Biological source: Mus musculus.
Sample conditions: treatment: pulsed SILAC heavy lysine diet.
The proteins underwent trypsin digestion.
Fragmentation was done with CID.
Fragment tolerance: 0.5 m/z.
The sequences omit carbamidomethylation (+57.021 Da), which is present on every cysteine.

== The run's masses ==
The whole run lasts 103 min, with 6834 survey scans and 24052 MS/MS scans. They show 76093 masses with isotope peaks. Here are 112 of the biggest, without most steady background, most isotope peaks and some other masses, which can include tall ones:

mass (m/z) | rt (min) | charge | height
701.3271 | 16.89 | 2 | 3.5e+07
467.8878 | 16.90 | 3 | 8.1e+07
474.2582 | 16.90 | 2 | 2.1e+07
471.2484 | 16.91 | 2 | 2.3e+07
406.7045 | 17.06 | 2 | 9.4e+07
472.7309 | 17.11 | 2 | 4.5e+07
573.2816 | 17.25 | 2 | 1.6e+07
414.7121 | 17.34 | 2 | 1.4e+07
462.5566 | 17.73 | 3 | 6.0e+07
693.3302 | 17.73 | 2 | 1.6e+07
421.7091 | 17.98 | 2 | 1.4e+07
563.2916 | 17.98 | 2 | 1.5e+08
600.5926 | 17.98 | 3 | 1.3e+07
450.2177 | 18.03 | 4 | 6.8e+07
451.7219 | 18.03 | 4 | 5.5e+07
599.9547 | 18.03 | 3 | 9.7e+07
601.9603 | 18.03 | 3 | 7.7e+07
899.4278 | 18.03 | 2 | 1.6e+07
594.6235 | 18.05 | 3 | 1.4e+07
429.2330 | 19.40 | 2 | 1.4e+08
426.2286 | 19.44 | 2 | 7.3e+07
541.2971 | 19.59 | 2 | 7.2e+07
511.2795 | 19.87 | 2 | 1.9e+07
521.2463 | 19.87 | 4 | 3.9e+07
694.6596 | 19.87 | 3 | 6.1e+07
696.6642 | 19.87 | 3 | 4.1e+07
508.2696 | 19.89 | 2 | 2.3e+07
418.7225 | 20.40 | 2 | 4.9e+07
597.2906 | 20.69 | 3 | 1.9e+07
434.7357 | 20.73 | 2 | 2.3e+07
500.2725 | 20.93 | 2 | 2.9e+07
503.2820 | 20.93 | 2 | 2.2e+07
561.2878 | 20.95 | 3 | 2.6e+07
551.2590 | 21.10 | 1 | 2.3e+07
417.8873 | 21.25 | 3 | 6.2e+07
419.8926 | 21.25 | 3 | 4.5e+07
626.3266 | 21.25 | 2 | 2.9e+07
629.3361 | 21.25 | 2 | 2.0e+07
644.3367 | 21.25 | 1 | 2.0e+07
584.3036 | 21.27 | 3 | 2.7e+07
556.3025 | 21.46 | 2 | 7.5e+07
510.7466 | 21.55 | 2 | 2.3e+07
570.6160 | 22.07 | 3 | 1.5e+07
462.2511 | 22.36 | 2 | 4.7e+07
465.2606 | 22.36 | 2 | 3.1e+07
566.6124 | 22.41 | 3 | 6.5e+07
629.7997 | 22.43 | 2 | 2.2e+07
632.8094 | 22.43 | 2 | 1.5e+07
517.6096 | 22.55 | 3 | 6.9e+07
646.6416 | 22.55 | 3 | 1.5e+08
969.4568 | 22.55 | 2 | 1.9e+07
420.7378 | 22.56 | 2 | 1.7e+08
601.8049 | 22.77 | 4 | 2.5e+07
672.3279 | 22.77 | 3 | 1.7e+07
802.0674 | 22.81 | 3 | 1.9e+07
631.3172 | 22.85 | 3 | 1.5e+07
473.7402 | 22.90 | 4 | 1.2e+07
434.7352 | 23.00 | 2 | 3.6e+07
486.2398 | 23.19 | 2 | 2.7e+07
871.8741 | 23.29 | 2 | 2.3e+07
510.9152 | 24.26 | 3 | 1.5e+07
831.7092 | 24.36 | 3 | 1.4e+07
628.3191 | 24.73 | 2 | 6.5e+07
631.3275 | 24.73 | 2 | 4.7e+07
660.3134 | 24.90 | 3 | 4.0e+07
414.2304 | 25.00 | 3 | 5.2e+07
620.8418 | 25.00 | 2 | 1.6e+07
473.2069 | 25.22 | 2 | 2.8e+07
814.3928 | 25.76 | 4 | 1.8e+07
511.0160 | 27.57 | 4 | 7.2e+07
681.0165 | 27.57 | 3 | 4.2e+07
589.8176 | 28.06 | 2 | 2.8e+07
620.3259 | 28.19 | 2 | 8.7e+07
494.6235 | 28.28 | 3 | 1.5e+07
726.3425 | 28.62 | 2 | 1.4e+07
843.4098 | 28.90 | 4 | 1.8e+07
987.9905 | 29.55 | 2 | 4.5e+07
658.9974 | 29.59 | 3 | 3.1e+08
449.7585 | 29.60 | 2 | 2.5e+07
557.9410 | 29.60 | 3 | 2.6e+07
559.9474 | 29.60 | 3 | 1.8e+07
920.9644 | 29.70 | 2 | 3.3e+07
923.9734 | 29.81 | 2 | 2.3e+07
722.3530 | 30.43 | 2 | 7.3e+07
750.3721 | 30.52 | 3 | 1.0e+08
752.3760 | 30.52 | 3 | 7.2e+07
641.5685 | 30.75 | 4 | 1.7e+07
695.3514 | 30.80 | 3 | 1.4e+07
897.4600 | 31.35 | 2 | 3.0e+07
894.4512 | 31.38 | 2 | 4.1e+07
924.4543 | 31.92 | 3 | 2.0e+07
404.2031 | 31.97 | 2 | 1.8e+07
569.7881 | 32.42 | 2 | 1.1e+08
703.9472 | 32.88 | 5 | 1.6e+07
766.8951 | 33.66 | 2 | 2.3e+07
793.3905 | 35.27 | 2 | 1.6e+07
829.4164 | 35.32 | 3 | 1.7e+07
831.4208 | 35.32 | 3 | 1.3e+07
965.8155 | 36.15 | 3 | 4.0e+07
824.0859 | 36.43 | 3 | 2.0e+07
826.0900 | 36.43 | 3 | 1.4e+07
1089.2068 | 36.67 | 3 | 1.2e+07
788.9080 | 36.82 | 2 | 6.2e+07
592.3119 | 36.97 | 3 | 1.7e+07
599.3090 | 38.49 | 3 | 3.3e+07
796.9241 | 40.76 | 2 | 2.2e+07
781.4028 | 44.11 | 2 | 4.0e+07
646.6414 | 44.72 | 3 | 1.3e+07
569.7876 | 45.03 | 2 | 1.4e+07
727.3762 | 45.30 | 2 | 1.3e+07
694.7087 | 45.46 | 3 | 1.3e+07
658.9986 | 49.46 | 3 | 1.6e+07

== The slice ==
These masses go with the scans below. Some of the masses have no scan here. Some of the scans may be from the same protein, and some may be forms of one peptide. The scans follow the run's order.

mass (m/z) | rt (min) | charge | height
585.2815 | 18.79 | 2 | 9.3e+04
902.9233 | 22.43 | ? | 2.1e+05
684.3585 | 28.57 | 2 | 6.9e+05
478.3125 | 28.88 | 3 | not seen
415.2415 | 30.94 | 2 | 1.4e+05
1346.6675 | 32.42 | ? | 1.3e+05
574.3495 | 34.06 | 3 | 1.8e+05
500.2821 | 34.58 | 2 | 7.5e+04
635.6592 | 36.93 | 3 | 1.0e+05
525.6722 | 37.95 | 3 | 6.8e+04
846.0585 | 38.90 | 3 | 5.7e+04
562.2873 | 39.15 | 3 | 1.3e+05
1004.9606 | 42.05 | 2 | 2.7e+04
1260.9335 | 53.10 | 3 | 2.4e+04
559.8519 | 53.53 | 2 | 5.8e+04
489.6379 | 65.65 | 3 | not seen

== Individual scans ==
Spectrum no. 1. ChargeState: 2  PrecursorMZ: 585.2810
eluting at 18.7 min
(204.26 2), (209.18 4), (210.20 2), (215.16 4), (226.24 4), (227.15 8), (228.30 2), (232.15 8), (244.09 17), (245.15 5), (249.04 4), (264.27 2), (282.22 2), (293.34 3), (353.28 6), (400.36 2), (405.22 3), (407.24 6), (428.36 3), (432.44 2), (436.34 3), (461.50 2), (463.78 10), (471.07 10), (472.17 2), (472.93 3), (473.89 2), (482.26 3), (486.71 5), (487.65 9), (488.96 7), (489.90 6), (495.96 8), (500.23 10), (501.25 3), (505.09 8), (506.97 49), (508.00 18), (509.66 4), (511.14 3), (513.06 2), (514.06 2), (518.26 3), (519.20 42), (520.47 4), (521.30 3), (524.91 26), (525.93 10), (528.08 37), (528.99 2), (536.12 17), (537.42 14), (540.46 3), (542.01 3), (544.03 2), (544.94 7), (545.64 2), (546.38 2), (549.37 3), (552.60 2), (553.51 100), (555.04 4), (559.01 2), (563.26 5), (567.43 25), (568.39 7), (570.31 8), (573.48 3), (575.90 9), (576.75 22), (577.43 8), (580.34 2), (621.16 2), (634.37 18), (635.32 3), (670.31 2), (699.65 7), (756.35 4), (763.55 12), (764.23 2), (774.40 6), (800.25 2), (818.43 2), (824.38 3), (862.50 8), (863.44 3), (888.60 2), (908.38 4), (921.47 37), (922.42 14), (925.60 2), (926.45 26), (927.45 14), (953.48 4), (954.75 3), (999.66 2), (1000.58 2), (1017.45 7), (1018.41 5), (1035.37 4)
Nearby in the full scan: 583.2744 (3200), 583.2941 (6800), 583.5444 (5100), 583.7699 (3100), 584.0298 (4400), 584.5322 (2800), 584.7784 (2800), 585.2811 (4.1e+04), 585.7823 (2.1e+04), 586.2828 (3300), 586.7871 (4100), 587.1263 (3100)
Match: DQYEK(+6.02)M(+15.99)AEK(+6.02)
Certainty: almost certain
What each peak is:
* 519.20 = b(4)-NH3
* 528.08 = y(8)^2
* 926.45 = y(7)
* 634.37 = y(5)
* 244.09 = b(2)
* 536.12 = b(4)
* 927.45 = y(7) iso1
* 763.55 = y(6)
* 500.23 = y(4)
* 463.78 = y(7)^2
* 227.15 = b(2)-NH3
* 1017.45 = b(8)
* 407.24 = b(3)
* 353.28 = y(3)
* 1018.41 = b(8) iso1
* 908.38 = y(7)-H2O
* 518.26 = b(4)-H2O
* 482.26 = y(4)-H2O
* 635.32 = y(5) iso1
* 501.25 = y(4) iso1
* 670.31 = b(5)

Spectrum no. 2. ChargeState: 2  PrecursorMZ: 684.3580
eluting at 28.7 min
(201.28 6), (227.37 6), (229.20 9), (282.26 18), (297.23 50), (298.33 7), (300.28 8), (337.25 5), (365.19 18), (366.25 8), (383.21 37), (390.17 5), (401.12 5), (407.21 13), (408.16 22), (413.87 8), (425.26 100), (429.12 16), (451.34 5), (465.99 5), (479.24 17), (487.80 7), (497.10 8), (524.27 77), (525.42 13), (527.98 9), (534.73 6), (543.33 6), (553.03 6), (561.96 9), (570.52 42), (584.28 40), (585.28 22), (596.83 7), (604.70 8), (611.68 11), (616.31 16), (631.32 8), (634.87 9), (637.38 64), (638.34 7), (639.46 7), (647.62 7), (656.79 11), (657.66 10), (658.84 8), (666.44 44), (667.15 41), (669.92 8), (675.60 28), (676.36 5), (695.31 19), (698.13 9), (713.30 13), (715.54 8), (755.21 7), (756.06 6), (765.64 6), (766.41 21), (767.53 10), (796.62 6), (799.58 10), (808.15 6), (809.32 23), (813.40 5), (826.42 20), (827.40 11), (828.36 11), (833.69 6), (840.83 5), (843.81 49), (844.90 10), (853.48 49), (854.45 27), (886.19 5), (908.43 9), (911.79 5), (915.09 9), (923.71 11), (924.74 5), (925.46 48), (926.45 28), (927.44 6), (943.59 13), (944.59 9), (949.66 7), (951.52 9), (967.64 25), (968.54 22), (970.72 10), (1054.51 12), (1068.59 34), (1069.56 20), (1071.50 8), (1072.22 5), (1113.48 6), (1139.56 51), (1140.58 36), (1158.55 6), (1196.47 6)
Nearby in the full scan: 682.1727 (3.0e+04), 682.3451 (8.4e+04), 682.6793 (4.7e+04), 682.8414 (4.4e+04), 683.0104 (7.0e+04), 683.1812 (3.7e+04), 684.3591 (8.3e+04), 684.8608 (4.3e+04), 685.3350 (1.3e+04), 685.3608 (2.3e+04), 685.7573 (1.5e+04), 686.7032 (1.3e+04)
Match: EVATNSELVQSGK(+6.02)
Certainty: almost certain
What each peak is:
* 425.26 = y(4)
* 524.27 = y(5)
* 637.38 = y(6)
* 1139.56 = y(11)
* 297.23 = y(3)
* 853.48 = y(8)
* 925.46 = b(9)-H2O
* 570.52 = y(11)^2
* 584.28 = b(6)-H2O
* 383.21 = b(4)-H2O
* 1140.58 = y(11) iso1
* 1068.59 = y(10)
* 675.60 = parent-H2O^2
* 854.45 = y(8) iso1
* 967.64 = y(9)
* 766.41 = y(7)
* 1069.56 = y(10) iso1
* 826.42 = b(8)-H2O
* 407.21 = y(4)-H2O
* 713.30 = b(7)-H2O
* 943.59 = b(9)
* 525.42 = y(5) iso1
* 1054.51 = b(10)-NH3
* 767.53 = y(7) iso1
* 944.59 = b(9) iso1
* 229.20 = b(2)
* 300.28 = b(3)
* 1071.50 = b(10)
* 638.34 = y(6) iso1
* 949.66 = y(9)-H2O
* 1158.55 = b(11)
* 201.28 = a(2)
* 401.12 = b(4)

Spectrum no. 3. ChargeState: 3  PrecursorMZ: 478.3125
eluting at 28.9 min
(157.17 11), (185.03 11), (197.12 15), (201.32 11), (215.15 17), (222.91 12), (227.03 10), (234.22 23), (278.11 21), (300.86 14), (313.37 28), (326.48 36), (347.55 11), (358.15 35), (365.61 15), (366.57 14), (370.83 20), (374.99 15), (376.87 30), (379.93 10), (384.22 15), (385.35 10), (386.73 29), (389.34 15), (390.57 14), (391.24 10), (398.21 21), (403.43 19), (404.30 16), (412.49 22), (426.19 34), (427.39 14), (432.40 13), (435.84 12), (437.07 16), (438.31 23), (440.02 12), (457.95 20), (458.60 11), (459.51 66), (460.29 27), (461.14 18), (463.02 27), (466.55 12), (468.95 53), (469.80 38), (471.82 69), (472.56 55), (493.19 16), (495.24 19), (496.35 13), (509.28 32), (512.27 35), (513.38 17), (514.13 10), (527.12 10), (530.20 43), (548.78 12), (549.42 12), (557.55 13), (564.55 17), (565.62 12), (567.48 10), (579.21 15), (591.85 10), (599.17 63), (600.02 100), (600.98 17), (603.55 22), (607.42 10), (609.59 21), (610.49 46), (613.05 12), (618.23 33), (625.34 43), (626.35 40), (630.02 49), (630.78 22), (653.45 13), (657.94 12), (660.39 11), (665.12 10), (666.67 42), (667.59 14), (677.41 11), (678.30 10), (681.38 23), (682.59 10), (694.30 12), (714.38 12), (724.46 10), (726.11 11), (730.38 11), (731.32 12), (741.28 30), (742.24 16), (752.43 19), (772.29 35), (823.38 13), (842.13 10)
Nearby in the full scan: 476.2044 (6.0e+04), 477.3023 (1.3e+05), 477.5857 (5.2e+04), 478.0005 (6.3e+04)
Match: VK(+6.02)K(+6.02)LEAAATALATK(+6.02)
Certainty: highly likely
What each peak is:
* 472.56 = parent-H2O^3
* 610.49 = y(6) or b(5)
* 509.28 = y(5)
* 376.87 = y(8)^2 or b(7)^2
* 463.02 = b(9)^2
* 438.31 = y(4)
* 681.38 = y(7) or b(6)
* 234.22 = b(2)
* 412.49 = y(9)^2 or b(8)^2
* 752.43 = y(8) or b(7)

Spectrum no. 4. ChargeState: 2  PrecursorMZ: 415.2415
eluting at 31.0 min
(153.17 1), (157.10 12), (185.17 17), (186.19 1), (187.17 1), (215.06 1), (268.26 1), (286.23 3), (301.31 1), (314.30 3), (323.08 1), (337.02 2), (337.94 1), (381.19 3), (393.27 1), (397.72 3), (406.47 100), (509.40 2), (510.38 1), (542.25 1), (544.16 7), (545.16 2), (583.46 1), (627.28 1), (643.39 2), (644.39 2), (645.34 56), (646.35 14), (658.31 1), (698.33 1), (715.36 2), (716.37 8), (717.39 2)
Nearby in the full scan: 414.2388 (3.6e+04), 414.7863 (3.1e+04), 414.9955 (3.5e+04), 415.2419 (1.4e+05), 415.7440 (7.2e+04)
Match: LATYLDK(+6.02)
Certainty: almost certain
What each peak is:
* 406.47 = parent-H2O^2
* 645.34 = y(5)
* 185.17 = b(2)
* 646.35 = y(5) iso1
* 157.10 = a(2)
* 716.37 = y(6)
* 381.19 = y(3)
* 286.23 = b(3)
* 314.30 = y(5)-H2O^2
* 717.39 = y(6) iso1

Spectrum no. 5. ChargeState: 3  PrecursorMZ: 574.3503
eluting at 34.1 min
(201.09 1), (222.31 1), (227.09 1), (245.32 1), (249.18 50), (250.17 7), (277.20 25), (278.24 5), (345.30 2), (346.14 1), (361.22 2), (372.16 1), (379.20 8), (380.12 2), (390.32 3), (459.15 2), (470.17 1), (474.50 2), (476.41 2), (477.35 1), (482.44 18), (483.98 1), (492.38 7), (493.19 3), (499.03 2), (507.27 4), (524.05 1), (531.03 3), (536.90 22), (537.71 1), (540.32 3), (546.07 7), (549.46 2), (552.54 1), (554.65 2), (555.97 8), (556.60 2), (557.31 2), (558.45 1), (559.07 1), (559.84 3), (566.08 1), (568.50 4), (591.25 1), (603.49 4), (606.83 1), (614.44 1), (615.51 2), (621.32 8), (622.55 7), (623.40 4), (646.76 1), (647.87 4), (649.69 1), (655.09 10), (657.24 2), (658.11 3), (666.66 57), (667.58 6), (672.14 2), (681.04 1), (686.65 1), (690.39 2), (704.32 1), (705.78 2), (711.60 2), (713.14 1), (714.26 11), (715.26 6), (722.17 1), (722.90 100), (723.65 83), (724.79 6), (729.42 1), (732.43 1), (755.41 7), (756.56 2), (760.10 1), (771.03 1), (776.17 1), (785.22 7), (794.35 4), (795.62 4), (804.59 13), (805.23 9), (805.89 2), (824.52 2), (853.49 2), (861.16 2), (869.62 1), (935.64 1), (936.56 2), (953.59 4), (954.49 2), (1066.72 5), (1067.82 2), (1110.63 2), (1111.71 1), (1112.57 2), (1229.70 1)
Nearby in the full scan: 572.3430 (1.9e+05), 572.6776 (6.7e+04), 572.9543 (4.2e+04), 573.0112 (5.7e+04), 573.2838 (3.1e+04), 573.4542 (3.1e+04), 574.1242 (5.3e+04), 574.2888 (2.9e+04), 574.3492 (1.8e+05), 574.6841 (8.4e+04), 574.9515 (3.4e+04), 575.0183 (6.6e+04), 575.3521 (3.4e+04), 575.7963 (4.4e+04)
Match: LYLSK(+6.02)NQLK(+6.02)ELPEK(+6.02)
Certainty: almost certain
What each peak is:
* 722.90 = y(12)^2
* 666.66 = y(11)^2
* 249.18 = a(2)
* 277.20 = b(2)
* 536.90 = y(13)^3
* 482.44 = y(12)^3
* 804.59 = y(13)^2
* 714.26 = y(12)-H2O^2 or y(12)-NH3^2
* 621.32 = y(5)
* 555.97 = y(9)^2
* 379.20 = y(3)
* 755.41 = y(6)
* 492.38 = y(4)
* 390.32 = b(3)
* 493.19 = y(4) iso1
* 1110.63 = y(9)
* 361.22 = y(3)-H2O
* 756.56 = y(6) iso1
* 380.12 = y(3) iso1
* 1111.71 = y(9) iso1

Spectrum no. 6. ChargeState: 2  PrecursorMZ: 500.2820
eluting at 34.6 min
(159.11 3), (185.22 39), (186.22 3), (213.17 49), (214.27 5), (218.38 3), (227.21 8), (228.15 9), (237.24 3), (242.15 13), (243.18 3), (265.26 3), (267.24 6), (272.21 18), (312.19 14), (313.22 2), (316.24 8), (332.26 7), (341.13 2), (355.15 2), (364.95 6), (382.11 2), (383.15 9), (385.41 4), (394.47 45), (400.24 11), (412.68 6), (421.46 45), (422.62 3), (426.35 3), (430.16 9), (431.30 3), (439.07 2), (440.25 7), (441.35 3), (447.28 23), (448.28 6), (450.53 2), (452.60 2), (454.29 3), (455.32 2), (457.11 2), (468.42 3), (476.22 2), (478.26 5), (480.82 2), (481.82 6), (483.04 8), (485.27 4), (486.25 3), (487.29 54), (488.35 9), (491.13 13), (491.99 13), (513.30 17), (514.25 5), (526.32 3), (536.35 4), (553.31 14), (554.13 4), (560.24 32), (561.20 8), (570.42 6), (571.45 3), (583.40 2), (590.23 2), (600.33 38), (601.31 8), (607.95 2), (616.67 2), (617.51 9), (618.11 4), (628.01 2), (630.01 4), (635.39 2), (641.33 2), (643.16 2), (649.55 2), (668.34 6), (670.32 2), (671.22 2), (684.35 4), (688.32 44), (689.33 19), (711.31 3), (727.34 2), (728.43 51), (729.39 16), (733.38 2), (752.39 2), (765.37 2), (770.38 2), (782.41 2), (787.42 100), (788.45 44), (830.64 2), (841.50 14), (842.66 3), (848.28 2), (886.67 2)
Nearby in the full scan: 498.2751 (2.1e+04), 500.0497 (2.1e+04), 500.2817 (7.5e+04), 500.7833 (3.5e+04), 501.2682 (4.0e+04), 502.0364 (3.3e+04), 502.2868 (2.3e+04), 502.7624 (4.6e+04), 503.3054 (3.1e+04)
Match: SAIQLGNYK(+6.02)
Certainty: almost certain
What each peak is:
* 487.29 = y(4)
* 728.43 = y(6)
* 421.46 = y(7)^2
* 600.33 = y(5)
* 272.21 = b(3)
* 513.30 = b(5)
* 729.39 = y(6) iso1
* 841.50 = y(7)
* 553.31 = b(6)-NH3
* 491.13 = parent-H2O^2
* 400.24 = b(4)
* 383.15 = b(4)-NH3
* 488.35 = y(4) iso1
* 430.16 = y(3)
* 316.24 = y(2)
* 601.31 = y(5) iso1
* 570.42 = b(6)
* 514.25 = b(5) iso1
* 684.35 = b(7)
* 554.13 = b(6)-NH3 iso1
* 431.30 = y(3) iso1
* 159.11 = b(2)
* 842.66 = y(7) iso1
* 571.45 = b(6) iso1

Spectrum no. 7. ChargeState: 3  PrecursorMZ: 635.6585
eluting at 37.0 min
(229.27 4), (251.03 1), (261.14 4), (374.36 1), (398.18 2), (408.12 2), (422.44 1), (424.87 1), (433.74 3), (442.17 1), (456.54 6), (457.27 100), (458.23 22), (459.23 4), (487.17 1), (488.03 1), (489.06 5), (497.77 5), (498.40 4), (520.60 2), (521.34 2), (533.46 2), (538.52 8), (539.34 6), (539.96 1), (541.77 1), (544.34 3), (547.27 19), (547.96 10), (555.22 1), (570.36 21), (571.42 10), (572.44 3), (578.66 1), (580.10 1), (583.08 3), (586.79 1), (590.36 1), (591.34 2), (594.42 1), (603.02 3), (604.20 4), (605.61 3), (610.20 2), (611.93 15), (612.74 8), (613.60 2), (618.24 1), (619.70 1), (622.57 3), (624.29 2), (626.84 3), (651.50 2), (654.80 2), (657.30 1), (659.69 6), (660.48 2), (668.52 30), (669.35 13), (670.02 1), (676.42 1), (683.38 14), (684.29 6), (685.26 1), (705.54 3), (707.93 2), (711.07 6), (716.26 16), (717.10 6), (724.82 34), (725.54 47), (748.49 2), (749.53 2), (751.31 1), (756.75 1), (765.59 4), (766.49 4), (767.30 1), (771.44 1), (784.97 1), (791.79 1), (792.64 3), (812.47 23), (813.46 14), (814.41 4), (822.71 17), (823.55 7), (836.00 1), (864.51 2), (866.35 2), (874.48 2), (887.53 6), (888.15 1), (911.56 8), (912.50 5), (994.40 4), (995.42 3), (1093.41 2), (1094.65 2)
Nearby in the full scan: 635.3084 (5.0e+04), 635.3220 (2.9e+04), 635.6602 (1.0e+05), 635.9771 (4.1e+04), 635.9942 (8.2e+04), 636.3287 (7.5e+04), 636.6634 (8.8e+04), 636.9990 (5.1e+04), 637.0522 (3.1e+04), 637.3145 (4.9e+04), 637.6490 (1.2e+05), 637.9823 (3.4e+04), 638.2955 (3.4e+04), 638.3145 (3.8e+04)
Match: M(+15.99)RYSPNTQVEILPQGR
Certainty: almost certain
What each peak is:
* 457.27 = y(4)
* 724.82 = b(12)^2
* 668.52 = b(11)^2
* 812.47 = y(7)
* 458.23 = y(4) iso1
* 570.36 = y(5)
* 547.27 = b(9)^2
* 716.26 = b(12)-H2O^2 or b(12)-NH3^2
* 611.93 = b(10)^2
* 683.38 = y(6)
* 813.46 = y(7) iso1
* 571.42 = y(5) iso1
* 538.52 = b(9)-H2O^2
* 911.56 = y(8)
* 684.29 = y(6) iso1
* 497.77 = b(8)^2
* 912.50 = y(8) iso1
* 994.40 = b(8)
* 433.74 = b(7)^2
* 995.42 = b(8) iso1

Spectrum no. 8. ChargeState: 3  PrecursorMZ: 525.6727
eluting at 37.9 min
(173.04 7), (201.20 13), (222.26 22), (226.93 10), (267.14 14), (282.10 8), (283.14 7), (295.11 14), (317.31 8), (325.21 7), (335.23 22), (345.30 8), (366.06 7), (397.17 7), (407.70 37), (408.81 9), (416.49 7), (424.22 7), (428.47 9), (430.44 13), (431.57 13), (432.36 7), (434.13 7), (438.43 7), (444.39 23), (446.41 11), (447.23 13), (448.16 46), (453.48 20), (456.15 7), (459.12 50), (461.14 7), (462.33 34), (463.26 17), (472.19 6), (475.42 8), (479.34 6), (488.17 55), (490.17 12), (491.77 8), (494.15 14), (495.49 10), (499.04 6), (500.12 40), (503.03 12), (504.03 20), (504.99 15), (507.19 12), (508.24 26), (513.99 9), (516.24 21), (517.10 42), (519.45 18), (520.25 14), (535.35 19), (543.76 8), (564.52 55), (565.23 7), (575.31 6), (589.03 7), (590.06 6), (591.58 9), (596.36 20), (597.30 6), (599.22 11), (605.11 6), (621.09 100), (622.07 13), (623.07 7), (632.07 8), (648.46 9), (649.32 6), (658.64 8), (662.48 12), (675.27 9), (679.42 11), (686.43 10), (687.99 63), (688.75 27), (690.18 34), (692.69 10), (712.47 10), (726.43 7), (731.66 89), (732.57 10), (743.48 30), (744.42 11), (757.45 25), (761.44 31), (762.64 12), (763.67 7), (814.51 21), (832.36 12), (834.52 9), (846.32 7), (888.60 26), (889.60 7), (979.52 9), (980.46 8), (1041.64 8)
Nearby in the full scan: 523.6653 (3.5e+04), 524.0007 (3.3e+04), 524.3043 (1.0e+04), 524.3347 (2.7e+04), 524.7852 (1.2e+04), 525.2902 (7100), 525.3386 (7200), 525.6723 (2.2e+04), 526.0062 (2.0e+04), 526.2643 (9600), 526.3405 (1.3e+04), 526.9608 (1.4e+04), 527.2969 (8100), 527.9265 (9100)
Match: ISK(+6.02)ISPEAFK(+6.02)PLVK(+6.02)
Certainty: almost certain
What each peak is:
* 621.09 = y(11)^2
* 731.66 = y(13)^2
* 687.99 = y(12)^2
* 488.17 = y(13)^3
* 564.52 = y(10)^2
* 459.12 = y(12)^3
* 448.16 = b(4)
* 407.70 = y(7)^2
* 462.33 = y(4)
* 761.44 = b(7)
* 743.48 = y(6)
* 335.23 = b(3)
* 814.51 = y(7)
* 596.36 = y(5)
* 535.35 = b(5)
* 832.36 = b(8)
* 662.48 = b(12)^2
* 490.17 = b(9)^2
* 744.42 = y(6) iso1
* 979.52 = b(9)
* 173.04 = a(2)
* 726.43 = y(6)-NH3
* 472.19 = y(8)^2
* 597.30 = y(5) iso1

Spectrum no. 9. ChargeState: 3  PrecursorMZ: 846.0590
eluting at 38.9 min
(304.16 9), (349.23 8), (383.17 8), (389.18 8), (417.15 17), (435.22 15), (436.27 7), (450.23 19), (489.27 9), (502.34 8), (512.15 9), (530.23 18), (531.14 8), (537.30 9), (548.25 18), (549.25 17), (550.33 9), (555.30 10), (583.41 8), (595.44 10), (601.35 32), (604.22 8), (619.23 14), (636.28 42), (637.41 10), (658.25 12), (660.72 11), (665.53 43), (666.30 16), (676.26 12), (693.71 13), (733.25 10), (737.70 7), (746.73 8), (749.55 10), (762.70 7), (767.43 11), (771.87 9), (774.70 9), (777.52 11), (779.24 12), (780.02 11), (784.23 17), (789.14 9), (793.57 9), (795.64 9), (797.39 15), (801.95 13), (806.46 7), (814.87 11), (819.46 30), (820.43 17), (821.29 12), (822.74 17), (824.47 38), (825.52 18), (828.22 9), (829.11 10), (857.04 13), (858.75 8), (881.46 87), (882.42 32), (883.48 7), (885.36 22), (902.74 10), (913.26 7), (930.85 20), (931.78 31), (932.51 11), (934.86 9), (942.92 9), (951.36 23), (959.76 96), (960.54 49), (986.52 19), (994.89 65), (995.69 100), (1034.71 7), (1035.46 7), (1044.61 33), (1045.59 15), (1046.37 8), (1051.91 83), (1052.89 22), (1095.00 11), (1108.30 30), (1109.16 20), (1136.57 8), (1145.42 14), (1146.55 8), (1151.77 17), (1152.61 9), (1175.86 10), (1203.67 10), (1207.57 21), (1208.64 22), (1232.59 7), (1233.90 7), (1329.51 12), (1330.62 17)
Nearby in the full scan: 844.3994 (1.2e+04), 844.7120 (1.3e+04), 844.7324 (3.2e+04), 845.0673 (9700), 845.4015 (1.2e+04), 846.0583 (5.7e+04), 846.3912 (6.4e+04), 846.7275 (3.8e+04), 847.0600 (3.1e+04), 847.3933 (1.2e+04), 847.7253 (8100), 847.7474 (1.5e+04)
Match: M(+15.99)SSILAGGSCRAPSTYGGMSVTSSR
Certainty: almost certain
What each peak is:
* 959.76 = y(19)^2
* 881.46 = y(9)
* 1051.91 = y(21)^2
* 994.89 = y(20)^2 or b(20)^2
* 665.53 = y(13)^2
* 636.28 = y(6)
* 824.47 = y(8)
* 601.35 = b(6)-H2O
* 882.42 = y(9) iso1
* 819.46 = b(16)-H2O^2
* 1108.30 = y(22)^2
* 885.36 = b(18)^2
* 1207.57 = b(12)
* 930.85 = y(18)^2
* 450.23 = y(4)
* 548.25 = b(5)
* 825.52 = y(8) iso1
* 1151.77 = y(23)^2
* 435.22 = b(4)
* 1145.42 = y(11)
* 857.04 = b(17)^2
* 779.24 = y(15)^2
* 676.26 = b(7)
* 767.43 = y(7)
* 1095.00 = b(22)^2
* 637.41 = y(6) iso1
* 595.44 = b(12)-H2O^2
* 902.74 = y(17)^2
* 304.16 = b(3)-H2O
* 604.22 = b(12)^2
* 349.23 = y(3)
* 858.75 = y(16)^2
* 1136.57 = b(11)
* 1146.55 = y(11) iso1
* 1232.59 = y(12)
* 806.46 = y(8)-H2O

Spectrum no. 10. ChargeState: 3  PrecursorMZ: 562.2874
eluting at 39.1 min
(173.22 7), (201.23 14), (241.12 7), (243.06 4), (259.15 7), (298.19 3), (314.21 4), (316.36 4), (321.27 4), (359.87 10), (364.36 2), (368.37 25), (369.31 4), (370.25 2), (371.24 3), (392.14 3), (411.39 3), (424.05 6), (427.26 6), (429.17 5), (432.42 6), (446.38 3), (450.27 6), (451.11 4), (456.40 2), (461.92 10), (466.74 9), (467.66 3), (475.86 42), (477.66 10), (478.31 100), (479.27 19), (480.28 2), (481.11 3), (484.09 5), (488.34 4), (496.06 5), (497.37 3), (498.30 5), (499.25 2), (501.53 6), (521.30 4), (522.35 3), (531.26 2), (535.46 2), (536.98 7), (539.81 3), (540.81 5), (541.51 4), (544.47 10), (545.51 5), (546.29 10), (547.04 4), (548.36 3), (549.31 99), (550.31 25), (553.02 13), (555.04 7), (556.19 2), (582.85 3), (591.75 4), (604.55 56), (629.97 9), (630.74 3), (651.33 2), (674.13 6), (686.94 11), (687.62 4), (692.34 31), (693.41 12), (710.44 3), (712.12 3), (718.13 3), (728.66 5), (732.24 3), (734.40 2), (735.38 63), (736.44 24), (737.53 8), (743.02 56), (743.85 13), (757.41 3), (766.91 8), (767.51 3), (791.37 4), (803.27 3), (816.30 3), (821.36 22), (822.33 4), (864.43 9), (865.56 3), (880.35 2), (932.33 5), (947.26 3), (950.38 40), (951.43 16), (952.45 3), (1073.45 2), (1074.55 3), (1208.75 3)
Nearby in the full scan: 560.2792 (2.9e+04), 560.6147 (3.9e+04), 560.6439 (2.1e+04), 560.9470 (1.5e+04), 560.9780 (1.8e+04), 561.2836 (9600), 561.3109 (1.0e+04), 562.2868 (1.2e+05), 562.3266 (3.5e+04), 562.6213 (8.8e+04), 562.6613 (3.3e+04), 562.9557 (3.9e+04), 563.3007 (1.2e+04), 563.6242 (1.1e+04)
Match: K(+6.02)GEELEEEWAPVEK(+6.02)
Certainty: almost certain
What each peak is:
* 478.31 = y(4)
* 549.31 = y(5)
* 735.38 = y(6)
* 604.55 = b(10)^2
* 475.86 = b(8)^2
* 950.38 = b(8)
* 692.34 = b(6)
* 550.31 = y(5) iso1
* 368.37 = y(6)^2
* 736.44 = y(6) iso1
* 821.36 = b(7)
* 479.27 = y(4) iso1
* 951.43 = b(8) iso1
* 693.41 = b(6) iso1
* 546.29 = b(5)-NH3
* 864.43 = y(7)
* 466.74 = b(8)-H2O^2
* 450.27 = b(4)
* 321.27 = b(3)
* 822.33 = b(7) iso1
* 497.37 = y(8)^2
* 865.56 = y(7) iso1
* 531.26 = y(5)-H2O

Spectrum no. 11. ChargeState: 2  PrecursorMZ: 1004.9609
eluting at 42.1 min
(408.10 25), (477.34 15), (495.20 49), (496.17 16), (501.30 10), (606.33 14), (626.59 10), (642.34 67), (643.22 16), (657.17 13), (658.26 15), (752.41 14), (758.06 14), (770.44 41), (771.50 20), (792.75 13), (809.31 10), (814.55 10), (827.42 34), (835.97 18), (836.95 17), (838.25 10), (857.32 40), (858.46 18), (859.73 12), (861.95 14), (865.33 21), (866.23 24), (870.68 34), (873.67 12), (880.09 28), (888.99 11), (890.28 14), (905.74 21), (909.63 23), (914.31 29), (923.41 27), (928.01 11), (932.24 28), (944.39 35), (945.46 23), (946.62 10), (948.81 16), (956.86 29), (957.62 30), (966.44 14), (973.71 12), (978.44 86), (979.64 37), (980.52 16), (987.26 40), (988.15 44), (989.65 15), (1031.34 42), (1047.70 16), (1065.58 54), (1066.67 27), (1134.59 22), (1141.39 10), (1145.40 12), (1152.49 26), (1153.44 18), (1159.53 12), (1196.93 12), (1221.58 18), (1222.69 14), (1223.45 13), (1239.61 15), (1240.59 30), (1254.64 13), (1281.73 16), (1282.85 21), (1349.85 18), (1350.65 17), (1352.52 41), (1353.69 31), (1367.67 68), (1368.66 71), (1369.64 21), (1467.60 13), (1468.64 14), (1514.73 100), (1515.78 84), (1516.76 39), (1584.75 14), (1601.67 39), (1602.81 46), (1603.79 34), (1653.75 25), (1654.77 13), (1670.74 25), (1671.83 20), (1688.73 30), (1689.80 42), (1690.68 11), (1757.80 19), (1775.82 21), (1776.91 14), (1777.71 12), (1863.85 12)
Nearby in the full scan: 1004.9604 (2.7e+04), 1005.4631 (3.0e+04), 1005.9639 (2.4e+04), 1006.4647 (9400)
Match: LLEGEDAHLSSSQFSSSSQ
Certainty: almost certain
What each peak is:
* 1514.73 = b(14)
* 978.44 = b(9)
* 1515.78 = b(14) iso1
* 1368.66 = b(13) iso1
* 1367.67 = b(13)
* 642.34 = y(6)
* 1065.58 = b(10)
* 495.20 = y(5)
* 1602.81 = b(15) iso1
* 1031.34 = y(10)
* 770.44 = y(7)
* 1352.52 = y(13)
* 857.32 = y(8)
* 1601.67 = b(15)
* 979.64 = b(9) iso1
* 944.39 = y(9)
* 827.42 = y(16)^2
* 1353.69 = y(13) iso1
* 1688.73 = b(16)
* 1066.67 = b(10) iso1
* 1152.49 = b(11)
* 1670.74 = b(16)-H2O
* 408.10 = y(4)
* 1653.75 = y(16)
* 945.46 = y(9) iso1
* 1134.59 = b(11)-H2O
* 1775.82 = b(17)
* 865.33 = b(8)
* 771.50 = y(7) iso1
* 1671.83 = b(16)-H2O iso1
* 1757.80 = b(17)-H2O
* 1221.58 = b(12)-H2O
* 1153.44 = b(11) iso1
* 858.46 = y(8) iso1
* 1281.73 = y(12)
* 496.17 = y(5) iso1
* 643.22 = y(6) iso1
* 1239.61 = b(12)
* 1222.69 = b(12)-H2O iso1
* 1468.64 = y(14) iso1
* 1584.75 = b(15)-NH3
* 752.41 = y(7)-H2O
* 1776.91 = b(17) iso1
* 657.17 = b(6)
* 1467.60 = y(14)
* 1654.77 = y(16) iso1

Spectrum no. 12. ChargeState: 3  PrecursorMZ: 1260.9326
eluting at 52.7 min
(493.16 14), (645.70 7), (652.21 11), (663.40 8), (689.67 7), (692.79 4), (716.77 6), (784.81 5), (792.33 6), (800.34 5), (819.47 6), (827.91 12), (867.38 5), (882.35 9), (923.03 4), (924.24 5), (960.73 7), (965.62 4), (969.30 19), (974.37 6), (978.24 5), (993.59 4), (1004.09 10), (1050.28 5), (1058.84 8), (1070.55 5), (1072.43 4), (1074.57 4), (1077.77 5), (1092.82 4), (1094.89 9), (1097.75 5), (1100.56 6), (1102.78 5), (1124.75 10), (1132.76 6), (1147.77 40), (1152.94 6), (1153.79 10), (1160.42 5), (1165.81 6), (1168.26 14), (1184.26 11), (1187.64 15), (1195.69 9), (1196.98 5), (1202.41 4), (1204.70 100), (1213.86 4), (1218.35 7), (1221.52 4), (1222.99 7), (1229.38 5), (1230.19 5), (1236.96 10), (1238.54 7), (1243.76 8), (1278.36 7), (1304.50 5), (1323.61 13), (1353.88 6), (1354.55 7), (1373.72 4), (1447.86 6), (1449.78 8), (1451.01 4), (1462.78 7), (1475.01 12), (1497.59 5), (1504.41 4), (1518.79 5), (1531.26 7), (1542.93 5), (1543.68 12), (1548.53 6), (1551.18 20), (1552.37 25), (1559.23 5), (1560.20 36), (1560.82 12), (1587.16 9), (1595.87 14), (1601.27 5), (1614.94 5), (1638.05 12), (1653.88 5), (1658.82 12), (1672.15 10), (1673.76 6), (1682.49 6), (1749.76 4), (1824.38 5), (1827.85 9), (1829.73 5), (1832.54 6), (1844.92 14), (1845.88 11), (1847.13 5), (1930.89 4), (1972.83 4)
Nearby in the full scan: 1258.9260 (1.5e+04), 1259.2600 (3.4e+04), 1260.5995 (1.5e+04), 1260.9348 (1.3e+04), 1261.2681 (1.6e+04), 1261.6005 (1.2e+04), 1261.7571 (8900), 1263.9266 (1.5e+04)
Match: DHGGALGPEEFKACLISLGYDVENDRQGDAEFNR with an M+1 precursor
Certainty: less likely
What each peak is:
* 1672.15 = y(29)^2
* 1587.16 = y(27)^2
* 1827.85 = y(15)
* 1238.54 = b(12)
* 1165.81 = b(22)^2
* 1074.57 = y(9)-H2O

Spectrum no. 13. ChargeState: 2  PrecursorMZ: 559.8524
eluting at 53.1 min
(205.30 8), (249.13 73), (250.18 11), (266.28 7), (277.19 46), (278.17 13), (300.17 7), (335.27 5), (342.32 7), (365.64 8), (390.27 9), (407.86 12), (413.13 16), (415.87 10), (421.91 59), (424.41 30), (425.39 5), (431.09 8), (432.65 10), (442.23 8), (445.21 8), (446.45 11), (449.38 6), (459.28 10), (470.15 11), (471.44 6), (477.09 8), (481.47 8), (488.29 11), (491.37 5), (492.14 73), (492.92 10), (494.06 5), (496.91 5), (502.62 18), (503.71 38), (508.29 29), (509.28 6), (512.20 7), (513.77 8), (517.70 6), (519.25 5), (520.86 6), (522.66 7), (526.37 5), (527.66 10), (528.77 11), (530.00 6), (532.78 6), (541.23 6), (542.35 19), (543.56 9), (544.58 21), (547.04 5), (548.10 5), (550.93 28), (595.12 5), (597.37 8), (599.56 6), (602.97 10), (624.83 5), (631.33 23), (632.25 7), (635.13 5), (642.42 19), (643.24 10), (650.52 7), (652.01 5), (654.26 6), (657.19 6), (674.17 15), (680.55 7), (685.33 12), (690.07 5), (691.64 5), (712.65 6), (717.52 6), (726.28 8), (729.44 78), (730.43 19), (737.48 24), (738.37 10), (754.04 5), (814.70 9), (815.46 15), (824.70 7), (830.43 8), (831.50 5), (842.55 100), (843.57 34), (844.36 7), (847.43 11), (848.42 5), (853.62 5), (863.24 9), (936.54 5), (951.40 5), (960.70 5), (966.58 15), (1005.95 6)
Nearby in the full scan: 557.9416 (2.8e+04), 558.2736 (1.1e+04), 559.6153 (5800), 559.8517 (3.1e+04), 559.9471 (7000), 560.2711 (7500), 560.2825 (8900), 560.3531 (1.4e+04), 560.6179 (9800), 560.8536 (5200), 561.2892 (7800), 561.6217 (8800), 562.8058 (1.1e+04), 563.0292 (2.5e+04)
Relative to scan 5, this peptide measures about 602.34 Da lighter. Shared peaks include that scan's b(2) and b(3). Shifted by that mass, divided by the ion's charge: that scan's y(9) to 508.29 (y(4) here), y(12)^2 to 421.91 (y(7)^2 here), y(13)^2 to 503.71 (y(8)^2 here).
Match: LYLSK(+6.02)NQLK(+6.02)
Certainty: almost certain
What each peak is:
* 842.55 = y(7)
* 729.44 = y(6)
* 249.13 = a(2)
* 421.91 = y(7)^2
* 277.19 = b(2)
* 503.71 = y(8)^2
* 843.57 = y(7) iso1
* 508.29 = y(4)
* 550.93 = parent-H2O^2
* 642.42 = y(5)
* 730.43 = y(6) iso1
* 966.58 = b(8)
* 459.28 = b(4)-H2O
* 643.24 = y(5) iso1
* 390.27 = b(3)
* 266.28 = y(2)
* 509.28 = y(4) iso1
* 491.37 = y(4)-NH3
* 853.62 = b(7)

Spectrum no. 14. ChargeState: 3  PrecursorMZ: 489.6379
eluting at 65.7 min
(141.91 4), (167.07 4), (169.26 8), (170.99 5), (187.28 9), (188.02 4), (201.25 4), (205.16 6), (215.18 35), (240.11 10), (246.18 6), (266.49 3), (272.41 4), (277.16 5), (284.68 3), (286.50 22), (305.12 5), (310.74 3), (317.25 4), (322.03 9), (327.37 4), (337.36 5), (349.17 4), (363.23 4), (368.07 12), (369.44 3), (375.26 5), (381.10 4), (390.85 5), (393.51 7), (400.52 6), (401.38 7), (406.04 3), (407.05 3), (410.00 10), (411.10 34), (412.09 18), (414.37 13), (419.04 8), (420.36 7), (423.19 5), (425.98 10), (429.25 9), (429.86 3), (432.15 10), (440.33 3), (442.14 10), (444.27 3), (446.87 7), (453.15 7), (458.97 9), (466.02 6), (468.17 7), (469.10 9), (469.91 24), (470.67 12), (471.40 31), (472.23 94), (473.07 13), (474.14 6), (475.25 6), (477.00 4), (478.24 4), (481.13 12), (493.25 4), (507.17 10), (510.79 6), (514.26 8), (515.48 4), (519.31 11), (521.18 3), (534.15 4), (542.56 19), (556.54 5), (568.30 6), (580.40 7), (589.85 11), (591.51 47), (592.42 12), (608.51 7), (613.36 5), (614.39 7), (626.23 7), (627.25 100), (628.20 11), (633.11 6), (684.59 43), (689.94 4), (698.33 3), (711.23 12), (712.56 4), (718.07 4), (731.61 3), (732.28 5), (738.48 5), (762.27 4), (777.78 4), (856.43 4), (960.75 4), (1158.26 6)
Match: VDAPSLK(+6.02)GLINLSK(+6.02)
Certainty: almost certain
What each peak is:
* 627.25 = y(12)^2
* 591.51 = y(11)^2
* 684.59 = y(13)^2
* 215.18 = b(2)
* 240.11 = y(2)
* 187.28 = a(2)
* 580.40 = y(5)

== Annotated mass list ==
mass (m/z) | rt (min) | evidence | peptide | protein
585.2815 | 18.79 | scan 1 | DQYEK(+6.02)M(+15.99)AEK(+6.02) | Krt14 (or a close relative)
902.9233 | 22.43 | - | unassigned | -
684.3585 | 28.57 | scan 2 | EVATNSELVQSGK(+6.02) | Krt14 (or a close relative)
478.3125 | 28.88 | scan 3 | VK(+6.02)K(+6.02)LEAAATALATK(+6.02) | Rpl4
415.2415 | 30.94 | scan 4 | LATYLDK(+6.02) | Krt14 (or a close relative)
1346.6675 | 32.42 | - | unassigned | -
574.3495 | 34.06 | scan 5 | LYLSK(+6.02)NQLK(+6.02)ELPEK(+6.02) | Dcn
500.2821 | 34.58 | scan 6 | SAIQLGNYK(+6.02) | Dcn
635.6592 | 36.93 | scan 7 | M(+15.99)RYSPNTQVEILPQGR | Capg
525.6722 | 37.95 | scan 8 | ISK(+6.02)ISPEAFK(+6.02)PLVK(+6.02) | Dcn
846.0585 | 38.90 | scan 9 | M(+15.99)SSILAGGSCRAPSTYGGMSVTSSR | Krt14 (or a close relative)
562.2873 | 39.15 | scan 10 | K(+6.02)GEELEEEWAPVEK(+6.02) | Aebp1
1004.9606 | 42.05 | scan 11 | LLEGEDAHLSSSQFSSSSQ | Krt14 (or a close relative)
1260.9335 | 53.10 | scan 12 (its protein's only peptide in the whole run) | DHGGALGPEEFKACLISLGYDVENDRQGDAEFNR with an M+1 precursor (only a guess) | Actn4, if the peptide is right (rests on one peptide)
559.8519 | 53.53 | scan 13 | LYLSK(+6.02)NQLK(+6.02) | Dcn
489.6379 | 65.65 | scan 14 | VDAPSLK(+6.02)GLINLSK(+6.02) | Dcn

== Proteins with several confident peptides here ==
- Scans 1, 2, 4, 9 and 11: 5 peptides of Keratin, type I cytoskeletal 14 (Krt14, Q61781). These scans cover residues 27-51, 132-138, 295-303, 322-334 and 424-442 of its 484 residues. 3 of the peptides could also come from a close relative.
- Scans 5, 6, 8, 13 and 14: 5 peptides of Decorin (Dcn, P28654). These scans cover residues 112-125, 129-142, 231-244 and 346-354 of its 354 residues.